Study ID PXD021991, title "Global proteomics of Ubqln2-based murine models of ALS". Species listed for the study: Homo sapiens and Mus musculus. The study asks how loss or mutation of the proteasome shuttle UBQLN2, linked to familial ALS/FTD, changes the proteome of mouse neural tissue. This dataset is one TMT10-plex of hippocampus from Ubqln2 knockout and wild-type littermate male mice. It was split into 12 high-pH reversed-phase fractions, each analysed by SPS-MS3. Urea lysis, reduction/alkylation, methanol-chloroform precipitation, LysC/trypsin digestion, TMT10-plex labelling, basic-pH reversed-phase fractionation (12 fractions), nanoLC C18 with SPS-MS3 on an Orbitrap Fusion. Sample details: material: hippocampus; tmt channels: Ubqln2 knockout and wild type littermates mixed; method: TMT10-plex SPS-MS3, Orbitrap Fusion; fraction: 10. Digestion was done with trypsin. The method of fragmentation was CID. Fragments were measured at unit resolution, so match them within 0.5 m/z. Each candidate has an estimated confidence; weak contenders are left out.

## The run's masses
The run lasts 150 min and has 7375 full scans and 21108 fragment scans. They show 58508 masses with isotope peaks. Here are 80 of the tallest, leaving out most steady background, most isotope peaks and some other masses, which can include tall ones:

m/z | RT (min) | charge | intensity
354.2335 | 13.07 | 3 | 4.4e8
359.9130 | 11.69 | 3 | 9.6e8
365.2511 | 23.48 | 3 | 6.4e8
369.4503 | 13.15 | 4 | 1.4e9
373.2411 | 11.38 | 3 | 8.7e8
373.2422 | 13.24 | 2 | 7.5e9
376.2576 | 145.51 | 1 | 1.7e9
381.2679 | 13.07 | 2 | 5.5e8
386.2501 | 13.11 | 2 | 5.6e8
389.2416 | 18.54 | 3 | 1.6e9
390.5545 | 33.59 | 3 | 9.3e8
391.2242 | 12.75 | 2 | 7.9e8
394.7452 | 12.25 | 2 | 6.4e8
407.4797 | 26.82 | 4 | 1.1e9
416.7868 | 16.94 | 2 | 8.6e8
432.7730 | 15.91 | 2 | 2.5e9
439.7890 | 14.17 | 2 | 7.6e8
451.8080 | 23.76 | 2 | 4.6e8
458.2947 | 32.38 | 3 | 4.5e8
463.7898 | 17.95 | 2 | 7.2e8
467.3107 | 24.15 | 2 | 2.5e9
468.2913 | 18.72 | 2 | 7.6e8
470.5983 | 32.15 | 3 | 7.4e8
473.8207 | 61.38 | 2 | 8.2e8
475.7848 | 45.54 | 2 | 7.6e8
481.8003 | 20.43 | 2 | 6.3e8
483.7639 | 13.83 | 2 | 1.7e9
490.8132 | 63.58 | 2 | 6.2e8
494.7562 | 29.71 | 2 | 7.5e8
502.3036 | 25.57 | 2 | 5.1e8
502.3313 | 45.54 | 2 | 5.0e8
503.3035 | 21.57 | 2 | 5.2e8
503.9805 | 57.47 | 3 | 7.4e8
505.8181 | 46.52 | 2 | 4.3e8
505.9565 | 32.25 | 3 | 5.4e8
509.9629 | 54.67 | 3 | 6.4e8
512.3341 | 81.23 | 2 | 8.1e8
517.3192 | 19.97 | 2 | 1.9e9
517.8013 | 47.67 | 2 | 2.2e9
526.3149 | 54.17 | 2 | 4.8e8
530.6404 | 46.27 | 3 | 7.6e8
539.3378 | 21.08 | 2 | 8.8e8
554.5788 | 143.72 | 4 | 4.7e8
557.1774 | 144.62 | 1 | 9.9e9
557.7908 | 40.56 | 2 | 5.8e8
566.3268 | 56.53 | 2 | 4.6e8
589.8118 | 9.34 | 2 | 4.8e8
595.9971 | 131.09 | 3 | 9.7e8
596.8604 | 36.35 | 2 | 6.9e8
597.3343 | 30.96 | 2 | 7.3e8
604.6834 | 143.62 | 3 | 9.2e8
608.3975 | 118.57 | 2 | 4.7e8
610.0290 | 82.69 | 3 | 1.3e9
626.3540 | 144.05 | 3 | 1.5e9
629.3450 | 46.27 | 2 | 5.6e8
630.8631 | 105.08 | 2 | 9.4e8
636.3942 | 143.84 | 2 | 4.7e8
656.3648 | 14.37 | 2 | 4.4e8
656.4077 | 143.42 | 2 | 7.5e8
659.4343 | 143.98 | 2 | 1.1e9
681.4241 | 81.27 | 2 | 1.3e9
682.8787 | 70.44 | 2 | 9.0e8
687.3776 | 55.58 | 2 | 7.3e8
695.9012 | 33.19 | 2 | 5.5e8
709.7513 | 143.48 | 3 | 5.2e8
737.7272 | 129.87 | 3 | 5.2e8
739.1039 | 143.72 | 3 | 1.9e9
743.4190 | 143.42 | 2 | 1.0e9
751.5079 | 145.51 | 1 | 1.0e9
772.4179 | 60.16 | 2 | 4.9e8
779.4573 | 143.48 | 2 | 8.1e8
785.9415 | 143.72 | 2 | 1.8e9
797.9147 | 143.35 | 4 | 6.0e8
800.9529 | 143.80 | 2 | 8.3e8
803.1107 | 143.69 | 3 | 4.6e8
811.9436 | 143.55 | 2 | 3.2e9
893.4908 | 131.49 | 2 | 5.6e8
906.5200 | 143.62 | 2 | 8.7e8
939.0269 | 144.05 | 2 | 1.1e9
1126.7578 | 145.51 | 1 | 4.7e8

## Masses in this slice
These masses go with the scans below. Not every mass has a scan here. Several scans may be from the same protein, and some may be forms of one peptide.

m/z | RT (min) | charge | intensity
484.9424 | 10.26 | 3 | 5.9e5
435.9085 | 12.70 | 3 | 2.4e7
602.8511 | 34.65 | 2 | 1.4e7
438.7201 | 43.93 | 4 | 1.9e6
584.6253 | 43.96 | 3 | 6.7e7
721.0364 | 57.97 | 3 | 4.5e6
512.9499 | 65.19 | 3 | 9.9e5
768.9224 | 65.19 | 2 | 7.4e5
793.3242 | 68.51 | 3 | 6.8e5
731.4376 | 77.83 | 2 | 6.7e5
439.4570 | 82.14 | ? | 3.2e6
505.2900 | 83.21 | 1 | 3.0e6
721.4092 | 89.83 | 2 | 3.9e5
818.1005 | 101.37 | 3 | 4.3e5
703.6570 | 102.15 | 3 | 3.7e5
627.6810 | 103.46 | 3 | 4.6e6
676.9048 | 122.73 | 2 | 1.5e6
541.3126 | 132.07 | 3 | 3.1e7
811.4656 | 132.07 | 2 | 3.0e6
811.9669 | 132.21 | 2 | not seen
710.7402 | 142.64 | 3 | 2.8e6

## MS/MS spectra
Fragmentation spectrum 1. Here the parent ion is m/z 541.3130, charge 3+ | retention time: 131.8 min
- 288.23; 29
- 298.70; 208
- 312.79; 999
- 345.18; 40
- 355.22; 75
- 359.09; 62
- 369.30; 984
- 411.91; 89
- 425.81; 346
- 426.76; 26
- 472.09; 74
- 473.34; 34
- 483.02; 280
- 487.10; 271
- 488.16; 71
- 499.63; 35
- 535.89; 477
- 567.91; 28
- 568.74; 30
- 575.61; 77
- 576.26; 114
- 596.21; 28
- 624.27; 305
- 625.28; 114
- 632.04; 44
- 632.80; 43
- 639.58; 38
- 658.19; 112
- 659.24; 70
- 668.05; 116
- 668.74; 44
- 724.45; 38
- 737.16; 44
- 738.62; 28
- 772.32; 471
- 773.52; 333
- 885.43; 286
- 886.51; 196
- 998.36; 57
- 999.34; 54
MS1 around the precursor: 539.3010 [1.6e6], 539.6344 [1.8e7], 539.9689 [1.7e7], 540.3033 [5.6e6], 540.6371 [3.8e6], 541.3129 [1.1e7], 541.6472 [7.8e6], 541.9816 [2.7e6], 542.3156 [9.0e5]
Annotation: [(288.23, "y2 +IR"), (359.09, "y3 +A"), (472.09, "y4 +L"), (658.19, "y6 +DA"), (772.32, "y7 +N"), (885.43, "y8 +L"), (998.36, "y9 +L"), (499.63, "y9++"), (345.18, "b1 +[+229.1629]-D"), (487.10, "b3 +AA"), (624.27, "b4 +H"), (312.79, "b4++"), (737.16, "b5 +L"), (369.30, "b5++"), (425.81, "b6++ +L"), (483.02, "b7++ +N"), (576.26, "b9++ +DA"), (668.05, "b11++ +LA"), (724.45, "b12++ +I"), (596.21, "a4"), (488.16, "b3 13C"), (625.28, "b4 13C"), (886.51, "y8 13C")]
Candidate peptides:
  [+229.1629]-DAAHLLNDALAIR | firm
Protein: Kinesin light chain 2 (Klc2, O88448)

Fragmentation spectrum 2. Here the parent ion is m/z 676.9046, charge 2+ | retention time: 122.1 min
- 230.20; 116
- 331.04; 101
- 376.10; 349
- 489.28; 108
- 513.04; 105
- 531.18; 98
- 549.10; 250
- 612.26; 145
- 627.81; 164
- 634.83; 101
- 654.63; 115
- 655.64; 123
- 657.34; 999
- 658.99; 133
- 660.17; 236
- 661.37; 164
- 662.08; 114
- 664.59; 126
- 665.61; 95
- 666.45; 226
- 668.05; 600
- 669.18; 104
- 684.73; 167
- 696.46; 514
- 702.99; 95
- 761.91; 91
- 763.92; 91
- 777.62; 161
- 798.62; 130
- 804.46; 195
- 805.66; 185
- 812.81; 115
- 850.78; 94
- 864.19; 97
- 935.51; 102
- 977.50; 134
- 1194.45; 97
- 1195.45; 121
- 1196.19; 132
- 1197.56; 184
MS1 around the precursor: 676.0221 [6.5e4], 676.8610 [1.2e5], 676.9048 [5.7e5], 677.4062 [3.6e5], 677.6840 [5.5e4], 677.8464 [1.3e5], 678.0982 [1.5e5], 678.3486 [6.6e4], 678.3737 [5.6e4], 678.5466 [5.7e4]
Annotation: [(376.10, "y1 +K[+229.1629]"), (489.28, "y2 +L"), (657.34, "y4 +PA"), (804.46, "y5 +F"), (935.51, "y6 +M"), (331.04, "b1 +[+229.1629]-T"), (549.10, "b3 +SM"), (696.46, "b4 +F"), (864.19, "b6 +PA"), (977.50, "b7 +L"), (531.18, "b3-H2O"), (668.05, "precursor-H2O++")]
Candidate peptides:
  [+229.1629]-TSMFPALK[+229.1629] | firm
Protein: Tubulin-specific chaperone E (Tbce, Q8CIV8)

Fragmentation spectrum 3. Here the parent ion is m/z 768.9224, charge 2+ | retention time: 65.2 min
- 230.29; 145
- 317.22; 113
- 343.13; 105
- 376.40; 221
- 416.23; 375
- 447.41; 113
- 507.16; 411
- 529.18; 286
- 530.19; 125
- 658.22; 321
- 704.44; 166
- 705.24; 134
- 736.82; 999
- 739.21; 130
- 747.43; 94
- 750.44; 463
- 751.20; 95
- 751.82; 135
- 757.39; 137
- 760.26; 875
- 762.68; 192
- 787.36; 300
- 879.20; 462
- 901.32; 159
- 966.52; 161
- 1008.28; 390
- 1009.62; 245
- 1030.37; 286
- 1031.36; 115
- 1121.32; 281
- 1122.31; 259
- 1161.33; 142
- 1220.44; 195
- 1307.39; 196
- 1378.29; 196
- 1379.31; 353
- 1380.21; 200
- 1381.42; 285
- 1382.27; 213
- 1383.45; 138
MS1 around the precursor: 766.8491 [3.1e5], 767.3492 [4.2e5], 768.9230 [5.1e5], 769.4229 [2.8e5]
Annotation: [(376.40, "y1 +K[+229.1629]"), (750.44, "y4 +NLM[+15.9949]"), (879.20, "y5 +E"), (1008.28, "y6 +E"), (1121.32, "y7 +I"), (416.23, "b2 +[+229.1629]-GE"), (529.18, "b3 +I"), (658.22, "b4 +E"), (787.36, "b5 +E"), (901.32, "b6 +N"), (1161.33, "b8 +LM[+15.9949]"), (760.26, "precursor-H2O++"), (530.19, "b3 13C")]
Candidate peptides:
  [+229.1629]-GEIEENLM[+15.9949]K[+229.1629] | firm
Protein: Centromere protein F (CENPF, P49454, Homo sapiens)

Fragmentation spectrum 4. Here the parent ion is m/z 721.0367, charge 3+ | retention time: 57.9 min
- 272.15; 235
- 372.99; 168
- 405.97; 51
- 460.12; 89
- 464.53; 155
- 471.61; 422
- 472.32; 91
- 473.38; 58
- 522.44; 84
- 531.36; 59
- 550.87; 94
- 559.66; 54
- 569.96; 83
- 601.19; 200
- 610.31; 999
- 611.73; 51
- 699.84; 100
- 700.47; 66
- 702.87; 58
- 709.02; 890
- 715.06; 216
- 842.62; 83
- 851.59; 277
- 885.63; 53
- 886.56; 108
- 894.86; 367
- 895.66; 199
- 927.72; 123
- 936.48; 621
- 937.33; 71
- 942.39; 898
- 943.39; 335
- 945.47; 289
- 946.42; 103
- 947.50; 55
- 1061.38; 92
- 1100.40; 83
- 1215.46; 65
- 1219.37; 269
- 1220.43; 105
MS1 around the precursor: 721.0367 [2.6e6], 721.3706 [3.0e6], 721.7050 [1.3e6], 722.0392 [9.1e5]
Annotation: [(272.15, "y2 +PR"), (372.99, "y3 +T"), (460.12, "y4 +S"), (942.39, "y9"), (471.61, "y9++"), (522.44, "y10++ +T"), (1215.46, "y12 +N[+0.9840]G"), (1061.38, "b9"), (531.36, "b9++"), (559.66, "b10++ +G"), (1219.37, "b11 +T"), (610.31, "b11++"), (851.59, "b16++"), (894.86, "b17++ +S"), (945.47, "b18++ +T"), (601.19, "b11-H2O++"), (936.48, "b18-H2O++"), (550.87, "y11++ or b10-H2O++"), (1100.40, "y11 or b10-H2O"), (715.06, "precursor-H2O+++"), (943.39, "y9 13C"), (1220.43, "b11 13C")]
Candidate peptides:
  [+229.1629]-SPASTSSVN[+0.9840]GTPGSQLSTPR | good
Protein: Serine/threonine-protein kinase DCLK1 (Dclk1, Q9JLM8)

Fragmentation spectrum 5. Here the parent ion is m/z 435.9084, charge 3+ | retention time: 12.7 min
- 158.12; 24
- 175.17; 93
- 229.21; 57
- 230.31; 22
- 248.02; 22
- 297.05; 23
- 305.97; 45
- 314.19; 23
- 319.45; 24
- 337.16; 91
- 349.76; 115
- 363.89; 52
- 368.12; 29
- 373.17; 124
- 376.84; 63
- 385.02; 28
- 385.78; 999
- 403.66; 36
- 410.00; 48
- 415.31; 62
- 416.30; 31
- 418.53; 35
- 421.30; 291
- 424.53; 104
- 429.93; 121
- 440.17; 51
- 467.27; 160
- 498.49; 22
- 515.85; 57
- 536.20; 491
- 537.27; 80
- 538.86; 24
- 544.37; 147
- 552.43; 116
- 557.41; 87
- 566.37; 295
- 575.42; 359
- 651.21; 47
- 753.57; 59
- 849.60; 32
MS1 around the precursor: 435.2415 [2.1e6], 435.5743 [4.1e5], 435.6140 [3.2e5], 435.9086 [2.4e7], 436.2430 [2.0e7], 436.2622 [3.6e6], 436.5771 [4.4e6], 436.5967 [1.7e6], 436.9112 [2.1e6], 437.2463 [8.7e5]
Annotation: [(175.17, "y1 +R"), (373.17, "y3 +PT"), (536.20, "y4 +Y"), (651.21, "y5 +D"), (229.21, "b2++ +[+229.1629]-AR"), (385.78, "b5++ +PTD"), (467.27, "b6++ +Y"), (515.85, "b7++ +P"), (566.37, "b8++ +T"), (158.12, "y1-NH3"), (440.17, "b2-NH3"), (557.41, "b8-H2O++"), (429.93, "precursor-H2O+++"), (537.27, "y4 13C")]
Candidate peptides:
  [+229.1629]-ARPTDYPTR | firm
Protein: Choline/ethanolamine kinase (Chkb, O55229)

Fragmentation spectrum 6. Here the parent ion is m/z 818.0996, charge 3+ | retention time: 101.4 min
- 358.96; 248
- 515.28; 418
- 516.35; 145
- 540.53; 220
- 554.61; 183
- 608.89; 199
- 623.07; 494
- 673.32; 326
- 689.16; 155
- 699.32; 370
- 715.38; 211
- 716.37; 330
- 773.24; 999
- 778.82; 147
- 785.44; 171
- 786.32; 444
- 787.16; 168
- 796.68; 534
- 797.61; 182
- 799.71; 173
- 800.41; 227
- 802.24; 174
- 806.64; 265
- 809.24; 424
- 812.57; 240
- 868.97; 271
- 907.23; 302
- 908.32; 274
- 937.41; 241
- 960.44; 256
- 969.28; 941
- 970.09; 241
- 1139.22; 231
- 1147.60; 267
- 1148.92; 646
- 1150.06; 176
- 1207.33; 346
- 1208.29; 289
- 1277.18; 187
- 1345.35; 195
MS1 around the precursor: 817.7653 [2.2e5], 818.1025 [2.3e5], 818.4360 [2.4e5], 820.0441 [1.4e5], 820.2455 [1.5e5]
Annotation: [(515.28, "y4"), (907.23, "y7 +NYD"), (1207.33, "y10 +GQD"), (716.37, "b2 +[+229.1629]-K[+229.1629]E"), (358.96, "b2++"), (960.44, "b4 +PF"), (554.61, "b5++ +F"), (623.07, "b6++ +H"), (715.38, "b8++ +GQ"), (773.24, "b9++ +D"), (969.28, "b12++ +NYD"), (689.16, "b13+++ +Q"), (1139.22, "b15++ +LV"), (699.32, "b2-NH3"), (785.44, "a3"), (516.35, "y4 13C"), (1208.29, "y10 13C")]
Candidate peptides:
  [+229.1629]-K[+229.1629]EPFFHGQDNYDQLVR at M+1 | good
Protein: Casein kinase II subunit alpha' (Csnk2a2, O54833)

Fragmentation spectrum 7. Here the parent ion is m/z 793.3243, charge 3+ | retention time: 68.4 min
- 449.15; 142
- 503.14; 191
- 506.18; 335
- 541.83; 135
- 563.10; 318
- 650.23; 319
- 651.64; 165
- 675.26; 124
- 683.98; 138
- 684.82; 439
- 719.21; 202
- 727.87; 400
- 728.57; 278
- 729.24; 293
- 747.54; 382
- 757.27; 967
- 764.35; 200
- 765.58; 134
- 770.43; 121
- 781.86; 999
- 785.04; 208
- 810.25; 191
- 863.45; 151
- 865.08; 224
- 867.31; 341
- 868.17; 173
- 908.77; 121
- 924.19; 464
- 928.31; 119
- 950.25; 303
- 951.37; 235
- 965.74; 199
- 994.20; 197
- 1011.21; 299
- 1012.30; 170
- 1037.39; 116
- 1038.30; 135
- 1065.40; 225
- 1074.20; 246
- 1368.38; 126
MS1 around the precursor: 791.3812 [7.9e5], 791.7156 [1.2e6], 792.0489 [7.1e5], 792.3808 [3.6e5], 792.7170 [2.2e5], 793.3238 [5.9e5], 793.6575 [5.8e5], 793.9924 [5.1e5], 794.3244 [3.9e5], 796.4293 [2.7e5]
Annotation: [(449.15, "y4"), (563.10, "y6 +GG"), (650.23, "y7 +S"), (810.25, "y8 +C[+57.0215]"), (867.31, "y9 +G"), (924.19, "y10 +G"), (1011.21, "y11 +S"), (541.83, "y12++ +A"), (503.14, "b2 +[+229.1629]-SW"), (764.35, "b4 +TC[+57.0215]"), (950.25, "b5 +W"), (1037.39, "b6 +S"), (727.87, "b11++"), (785.04, "b13++ +GG"), (865.08, "b14++ +C[+57.0215]"), (908.77, "b15++ +S"), (965.74, "b17++ +GG"), (1074.20, "b19++ +GC[+57.0215]"), (675.26, "b10-H2O++"), (747.54, "b12-H2O++"), (506.18, "y5 or y11++"), (994.20, "b18++ or y11-NH3"), (868.17, "y9 13C"), (951.37, "b5 13C"), (1012.30, "y11 13C")]
Candidate peptides:
  [+229.1629]-SWTC[+57.0215]WSGSDASGGC[+57.0215]SGGGC[+57.0215]GR | firm
Protein: Synaptojanin-1 (Synj1, D3Z656)

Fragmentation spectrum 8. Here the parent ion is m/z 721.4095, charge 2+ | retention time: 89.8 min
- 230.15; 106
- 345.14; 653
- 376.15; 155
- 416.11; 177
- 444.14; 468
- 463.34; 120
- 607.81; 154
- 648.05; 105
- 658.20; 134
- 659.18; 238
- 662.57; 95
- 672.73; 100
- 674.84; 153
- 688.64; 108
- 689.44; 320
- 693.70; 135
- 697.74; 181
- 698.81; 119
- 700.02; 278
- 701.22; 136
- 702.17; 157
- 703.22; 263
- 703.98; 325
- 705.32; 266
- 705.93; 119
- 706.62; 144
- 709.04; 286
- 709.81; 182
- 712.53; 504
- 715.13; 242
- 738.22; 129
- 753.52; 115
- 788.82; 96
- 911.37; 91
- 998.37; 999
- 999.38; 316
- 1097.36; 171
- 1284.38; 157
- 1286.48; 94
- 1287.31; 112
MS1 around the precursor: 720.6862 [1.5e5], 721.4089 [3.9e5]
Annotation: [(376.15, "y1 +K[+229.1629]"), (463.34, "y2 +S"), (738.22, "y4 +FQ"), (998.37, "y6 +PY"), (1097.36, "y7 +V"), (345.14, "b1 +[+229.1629]-D"), (444.14, "b2 +V"), (703.98, "b4 +PY"), (416.11, "a2"), (712.53, "precursor-H2O++"), (999.38, "y6 13C")]
Candidate peptides:
  [+229.1629]-DVPYFQSK[+229.1629] | good
Protein: Rapamycin-insensitive companion of mTOR (Rictor, Q6QI06)

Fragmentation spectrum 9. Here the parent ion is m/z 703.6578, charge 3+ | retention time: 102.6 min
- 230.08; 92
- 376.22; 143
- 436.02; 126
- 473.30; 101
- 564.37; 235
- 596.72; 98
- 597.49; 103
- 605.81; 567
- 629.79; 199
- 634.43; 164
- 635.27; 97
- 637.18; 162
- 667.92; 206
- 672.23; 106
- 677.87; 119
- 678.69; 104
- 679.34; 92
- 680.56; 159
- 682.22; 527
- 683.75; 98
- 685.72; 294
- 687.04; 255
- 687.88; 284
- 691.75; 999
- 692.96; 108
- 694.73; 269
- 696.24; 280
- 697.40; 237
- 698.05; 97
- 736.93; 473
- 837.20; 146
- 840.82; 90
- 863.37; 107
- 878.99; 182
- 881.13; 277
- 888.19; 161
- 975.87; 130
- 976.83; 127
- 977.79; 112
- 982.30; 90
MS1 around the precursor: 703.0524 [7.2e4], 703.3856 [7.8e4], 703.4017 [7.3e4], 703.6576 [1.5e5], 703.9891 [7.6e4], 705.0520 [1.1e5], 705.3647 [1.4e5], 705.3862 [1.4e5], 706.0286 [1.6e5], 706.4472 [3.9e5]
Annotation: [(436.02, "y3 +TC[+57.0215]R"), (736.93, "y6 +DDA"), (881.13, "y8 +GS"), (982.30, "y9 +T"), (564.37, "b8++"), (687.04, "b11++ +TGS"), (837.20, "b14++ +DDA"), (888.19, "b15++ +T"), (605.81, "b9-H2O++")]
Candidate peptides:
  [+229.1629]-FPNGYAFTTGSDDATC[+57.0215]R | fair
Protein: Guanine nucleotide-binding protein G(I)/G(S)/G(T) subunit beta-2 (Gnb2, P62880), if the peptide is right

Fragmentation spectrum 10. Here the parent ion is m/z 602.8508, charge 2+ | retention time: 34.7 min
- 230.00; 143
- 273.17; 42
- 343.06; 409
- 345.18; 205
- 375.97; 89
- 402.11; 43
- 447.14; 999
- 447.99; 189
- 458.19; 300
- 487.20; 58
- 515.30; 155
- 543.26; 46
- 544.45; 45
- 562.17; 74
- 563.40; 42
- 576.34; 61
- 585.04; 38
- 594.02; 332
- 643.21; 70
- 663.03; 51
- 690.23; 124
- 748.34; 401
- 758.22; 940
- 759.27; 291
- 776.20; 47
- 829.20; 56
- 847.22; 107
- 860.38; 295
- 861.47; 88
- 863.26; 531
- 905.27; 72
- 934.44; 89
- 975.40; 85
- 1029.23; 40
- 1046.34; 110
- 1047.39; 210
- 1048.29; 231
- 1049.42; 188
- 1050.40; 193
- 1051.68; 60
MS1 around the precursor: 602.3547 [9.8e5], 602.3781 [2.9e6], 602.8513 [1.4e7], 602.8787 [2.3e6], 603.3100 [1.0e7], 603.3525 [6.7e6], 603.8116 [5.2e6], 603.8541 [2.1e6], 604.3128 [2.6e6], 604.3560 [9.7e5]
Annotation: [(375.97, "y1 +K[+229.1629]"), (447.14, "y2 +A"), (562.17, "y3 +D"), (690.23, "y4 +Q"), (860.38, "y6 +GL"), (345.18, "b1 +[+229.1629]-D"), (402.11, "b2 +G"), (515.30, "b3 +L"), (643.21, "b4 +Q"), (758.22, "b5 +D"), (829.20, "b6 +A"), (487.20, "a3"), (594.02, "precursor-H2O++"), (447.99, "y2 13C"), (759.27, "b5 13C"), (861.47, "y6 13C")]
Candidate peptides:
  [+229.1629]-DGLQDAK[+229.1629] | firm
Protein: Choline/ethanolamine kinase (Chkb, O55229)

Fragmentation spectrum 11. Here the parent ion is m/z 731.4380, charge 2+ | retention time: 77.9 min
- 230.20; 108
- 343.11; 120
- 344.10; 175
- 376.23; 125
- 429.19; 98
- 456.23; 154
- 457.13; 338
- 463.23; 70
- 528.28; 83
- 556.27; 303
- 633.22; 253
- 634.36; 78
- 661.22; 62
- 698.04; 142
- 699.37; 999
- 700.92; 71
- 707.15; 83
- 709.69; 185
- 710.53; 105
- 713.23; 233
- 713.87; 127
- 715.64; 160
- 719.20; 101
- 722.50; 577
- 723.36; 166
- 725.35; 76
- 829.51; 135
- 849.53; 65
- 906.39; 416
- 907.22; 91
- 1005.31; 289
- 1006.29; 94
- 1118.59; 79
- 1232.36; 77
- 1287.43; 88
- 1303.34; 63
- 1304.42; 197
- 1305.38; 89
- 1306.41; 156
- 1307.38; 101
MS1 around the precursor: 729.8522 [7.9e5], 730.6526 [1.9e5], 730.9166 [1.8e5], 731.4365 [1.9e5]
Annotation: [(376.23, "y1 +K[+229.1629]"), (463.23, "y2 +S"), (633.22, "y4 +GL"), (849.53, "y6 +SE"), (906.39, "y7 +G"), (1005.31, "y8 +V"), (1118.59, "y9 +L"), (344.10, "b1 +[+229.1629]-N"), (457.13, "b2 +L"), (556.27, "b3 +V"), (829.51, "b6 +GSE"), (429.19, "a2"), (528.28, "a3"), (722.50, "precursor-H2O++"), (634.36, "y4 13C"), (907.22, "y7 13C"), (1006.29, "y8 13C")]
Candidate peptides:
  [+229.1629]-NLVGSEGLSK[+229.1629] | firm
Protein: B-cell CLL/lymphoma 9-like protein (Bcl9l, Q67FY2)

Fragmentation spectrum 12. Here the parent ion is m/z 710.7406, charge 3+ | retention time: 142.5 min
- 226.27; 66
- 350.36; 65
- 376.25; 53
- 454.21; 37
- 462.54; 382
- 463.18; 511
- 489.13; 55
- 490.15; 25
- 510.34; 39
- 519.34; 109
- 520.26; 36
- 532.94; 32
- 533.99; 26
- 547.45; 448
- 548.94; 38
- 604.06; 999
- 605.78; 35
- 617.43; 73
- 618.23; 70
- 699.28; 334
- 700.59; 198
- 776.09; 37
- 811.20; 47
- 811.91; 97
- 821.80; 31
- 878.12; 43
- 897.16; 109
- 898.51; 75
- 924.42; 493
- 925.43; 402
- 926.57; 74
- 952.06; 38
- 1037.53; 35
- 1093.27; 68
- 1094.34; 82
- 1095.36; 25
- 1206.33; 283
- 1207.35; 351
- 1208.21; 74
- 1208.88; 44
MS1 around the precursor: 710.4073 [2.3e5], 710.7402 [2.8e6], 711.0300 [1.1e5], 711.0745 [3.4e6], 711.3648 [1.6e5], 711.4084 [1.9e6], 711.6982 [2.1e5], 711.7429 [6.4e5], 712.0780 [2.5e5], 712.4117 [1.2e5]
Annotation: [(489.13, "y2 +LK[+229.1629]"), (699.28, "y4 +PI"), (924.42, "y6 +PQ"), (463.18, "y6++"), (1037.53, "y7 +L"), (519.34, "y7++"), (617.43, "y9++ +PV"), (897.16, "b6"), (1093.27, "b8 +PV"), (547.45, "b8++"), (1206.33, "b9 +L"), (604.06, "b9++")]
Candidate peptides:
  [+229.1629]-EAYGSC[+57.0215]PVLPQPILK[+229.1629] | good
Protein: non-specific serine/threonine protein kinase (Araf, E9Q0P8)

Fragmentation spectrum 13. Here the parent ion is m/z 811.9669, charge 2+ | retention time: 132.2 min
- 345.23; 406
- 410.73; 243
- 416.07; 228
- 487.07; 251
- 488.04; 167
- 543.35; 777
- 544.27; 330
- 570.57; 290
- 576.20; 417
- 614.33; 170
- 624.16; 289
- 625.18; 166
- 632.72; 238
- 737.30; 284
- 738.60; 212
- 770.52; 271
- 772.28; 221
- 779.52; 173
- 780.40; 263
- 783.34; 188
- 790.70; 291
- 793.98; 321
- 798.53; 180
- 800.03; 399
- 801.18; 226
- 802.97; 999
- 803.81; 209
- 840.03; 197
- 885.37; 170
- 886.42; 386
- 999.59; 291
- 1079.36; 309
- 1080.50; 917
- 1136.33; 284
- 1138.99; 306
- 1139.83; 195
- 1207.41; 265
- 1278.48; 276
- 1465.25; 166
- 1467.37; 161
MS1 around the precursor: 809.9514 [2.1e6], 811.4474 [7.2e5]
Annotation: [(543.35, "y5"), (772.28, "y7 +ND"), (885.37, "y8 +L"), (345.23, "b1 +[+229.1629]-D"), (416.07, "b2 +A"), (487.07, "b3 +A"), (624.16, "b4 +H"), (737.30, "b5 +L"), (1079.36, "b8 +LND"), (576.20, "b9++ +A"), (544.27, "y5 13C")]
Candidate peptides:
  [+229.1629]-DAAHLLNDALAIR at M+1 | fair
  [+229.1629]-DAAHLLN[+0.9840]DALAIR | speculative
Protein: Kinesin light chain 2 (Klc2, O88448)

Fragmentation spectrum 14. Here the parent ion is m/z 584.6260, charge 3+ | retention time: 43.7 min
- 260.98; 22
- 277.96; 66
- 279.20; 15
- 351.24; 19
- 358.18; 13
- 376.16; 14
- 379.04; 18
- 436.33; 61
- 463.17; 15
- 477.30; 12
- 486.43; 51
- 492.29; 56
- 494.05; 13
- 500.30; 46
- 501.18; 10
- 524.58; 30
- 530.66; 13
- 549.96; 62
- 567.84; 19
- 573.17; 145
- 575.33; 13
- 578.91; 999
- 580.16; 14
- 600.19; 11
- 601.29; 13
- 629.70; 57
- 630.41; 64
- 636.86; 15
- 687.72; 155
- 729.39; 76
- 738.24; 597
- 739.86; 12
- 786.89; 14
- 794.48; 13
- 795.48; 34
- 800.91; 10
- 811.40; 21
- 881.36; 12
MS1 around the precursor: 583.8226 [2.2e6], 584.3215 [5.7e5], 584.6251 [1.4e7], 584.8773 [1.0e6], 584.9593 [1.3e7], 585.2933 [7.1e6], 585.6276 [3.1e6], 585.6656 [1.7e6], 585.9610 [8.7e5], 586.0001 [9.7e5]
Annotation: [(436.33, "y6++"), (500.30, "y7++ +Q"), (549.96, "y8++ +V"), (629.70, "y9++ +C[+57.0215]"), (687.72, "y10++ +D"), (738.24, "y11++ +T"), (277.96, "b2 +YN"), (260.98, "b2-NH3"), (578.91, "precursor-H2O+++")]
Candidate peptides:
  YNTDC[+57.0215]VQGLTHSK[+229.1629] | firm
Protein: Sodium/potassium-transporting ATPase subunit alpha-3 (Atp1a3, Q6PIC6)

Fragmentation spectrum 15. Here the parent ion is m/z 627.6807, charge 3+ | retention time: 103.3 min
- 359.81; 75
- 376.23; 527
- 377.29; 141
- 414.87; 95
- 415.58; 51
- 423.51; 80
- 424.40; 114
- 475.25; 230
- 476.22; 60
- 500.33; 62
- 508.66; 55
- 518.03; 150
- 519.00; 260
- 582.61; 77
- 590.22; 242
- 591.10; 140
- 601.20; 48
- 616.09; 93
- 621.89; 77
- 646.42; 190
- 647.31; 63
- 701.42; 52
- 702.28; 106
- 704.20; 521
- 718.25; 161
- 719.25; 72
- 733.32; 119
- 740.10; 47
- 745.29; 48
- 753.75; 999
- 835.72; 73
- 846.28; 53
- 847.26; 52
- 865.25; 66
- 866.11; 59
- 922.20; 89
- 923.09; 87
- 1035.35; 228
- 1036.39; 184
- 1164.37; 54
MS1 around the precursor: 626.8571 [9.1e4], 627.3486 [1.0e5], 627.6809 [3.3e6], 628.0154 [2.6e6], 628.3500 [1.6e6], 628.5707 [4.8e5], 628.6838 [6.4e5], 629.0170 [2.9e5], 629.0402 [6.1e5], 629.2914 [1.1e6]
Annotation: [(376.23, "y1 +K[+229.1629]"), (475.25, "y2 +V"), (590.22, "y3 +D"), (718.25, "y4 +Q"), (359.81, "y4++"), (846.28, "y5 +Q"), (423.51, "y5++"), (508.66, "y7++ +GI"), (601.20, "b3 +[+229.1629]-QGW"), (702.28, "b4 +T"), (865.25, "b5 +Y"), (922.20, "b6 +G"), (1035.35, "b7 +I"), (518.03, "b7++"), (646.42, "b9++ +QQ"), (704.20, "b10++ +D"), (753.75, "b11++ +V"), (377.29, "y1 13C"), (476.22, "y2 13C"), (719.25, "y4 13C"), (1036.39, "b7 13C")]
Candidate peptides:
  [+229.1629]-QGWTYGIQQDVK[+229.1629] | firm
Protein: Ryanodine receptor 2 (Ryr2, E9Q401)

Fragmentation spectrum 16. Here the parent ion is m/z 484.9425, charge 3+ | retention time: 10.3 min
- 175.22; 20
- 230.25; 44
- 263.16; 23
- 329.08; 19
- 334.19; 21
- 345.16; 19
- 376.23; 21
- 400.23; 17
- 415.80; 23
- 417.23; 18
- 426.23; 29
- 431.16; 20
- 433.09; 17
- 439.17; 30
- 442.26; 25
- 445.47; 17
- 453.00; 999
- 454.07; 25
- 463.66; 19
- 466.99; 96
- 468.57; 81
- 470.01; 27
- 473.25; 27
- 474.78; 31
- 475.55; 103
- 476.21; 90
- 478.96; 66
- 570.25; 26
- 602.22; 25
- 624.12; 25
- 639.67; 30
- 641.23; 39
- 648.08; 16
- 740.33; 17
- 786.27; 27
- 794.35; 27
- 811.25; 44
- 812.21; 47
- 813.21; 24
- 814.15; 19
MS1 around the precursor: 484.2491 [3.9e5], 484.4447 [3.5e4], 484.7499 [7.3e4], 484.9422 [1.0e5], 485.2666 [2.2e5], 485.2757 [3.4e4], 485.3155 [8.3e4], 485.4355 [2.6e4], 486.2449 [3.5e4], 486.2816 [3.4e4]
Annotation: [(602.22, "y5"), (786.27, "y7 +PS"), (442.26, "y8++ +P"), (473.25, "b2 +[+229.1629]-RS"), (570.25, "b3 +P"), (334.19, "b4++ +P"), (426.23, "b6++ +PS"), (474.78, "b7++ +P"), (639.67, "b10++ +TTQ"), (478.96, "precursor-H2O+++")]
Candidate peptides:
  [+229.1629]-RSPPPSPTTQR | good
Protein: Dynamin-3 (Dnm3, Q8BZ98)

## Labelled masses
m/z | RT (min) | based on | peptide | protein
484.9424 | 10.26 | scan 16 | [+229.1629]-RSPPPSPTTQR | Dnm3
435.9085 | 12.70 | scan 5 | [+229.1629]-ARPTDYPTR | Chkb
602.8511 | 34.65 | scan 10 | [+229.1629]-DGLQDAK[+229.1629] | Chkb
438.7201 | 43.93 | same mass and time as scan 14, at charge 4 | YNTDC[+57.0215]VQGLTHSK[+229.1629] | Atp1a3
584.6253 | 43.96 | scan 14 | YNTDC[+57.0215]VQGLTHSK[+229.1629] | Atp1a3
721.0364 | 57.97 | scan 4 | [+229.1629]-SPASTSSVN[+0.9840]GTPGSQLSTPR | Dclk1
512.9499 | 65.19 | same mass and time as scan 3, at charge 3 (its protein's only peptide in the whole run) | [+229.1629]-GEIEENLM[+15.9949]K[+229.1629] | CENPF (rests on one peptide)
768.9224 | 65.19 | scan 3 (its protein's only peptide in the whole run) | [+229.1629]-GEIEENLM[+15.9949]K[+229.1629] | CENPF (rests on one peptide)
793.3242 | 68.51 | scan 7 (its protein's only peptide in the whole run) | [+229.1629]-SWTC[+57.0215]WSGSDASGGC[+57.0215]SGGGC[+57.0215]GR | Synj1 (rests on one peptide)
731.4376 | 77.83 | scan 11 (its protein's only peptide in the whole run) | [+229.1629]-NLVGSEGLSK[+229.1629] | Bcl9l (rests on one peptide)
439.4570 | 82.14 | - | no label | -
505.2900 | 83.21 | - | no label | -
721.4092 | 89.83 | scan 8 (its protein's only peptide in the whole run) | [+229.1629]-DVPYFQSK[+229.1629] | Rictor (rests on one peptide)
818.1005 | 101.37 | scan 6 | [+229.1629]-K[+229.1629]EPFFHGQDNYDQLVR at M+1 | Csnk2a2
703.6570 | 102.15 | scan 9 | [+229.1629]-FPNGYAFTTGSDDATC[+57.0215]R (uncertain) | Gnb2, if the peptide is right
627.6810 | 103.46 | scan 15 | [+229.1629]-QGWTYGIQQDVK[+229.1629] | Ryr2
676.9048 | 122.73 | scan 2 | [+229.1629]-TSMFPALK[+229.1629] | Tbce
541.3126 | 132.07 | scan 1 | [+229.1629]-DAAHLLNDALAIR | Klc2
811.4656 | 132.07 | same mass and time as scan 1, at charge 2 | [+229.1629]-DAAHLLNDALAIR | Klc2
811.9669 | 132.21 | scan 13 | [+229.1629]-DAAHLLNDALAIR at M+1 (uncertain) | Klc2
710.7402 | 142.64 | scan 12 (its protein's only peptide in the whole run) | [+229.1629]-EAYGSC[+57.0215]PVLPQPILK[+229.1629] | Araf (rests on one peptide)

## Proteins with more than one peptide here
- Scans 5 and 10: 2 peptides of Choline/ethanolamine kinase (Chkb, O55229). These scans cover residues 21-27 and 298-306 of its 394 residues.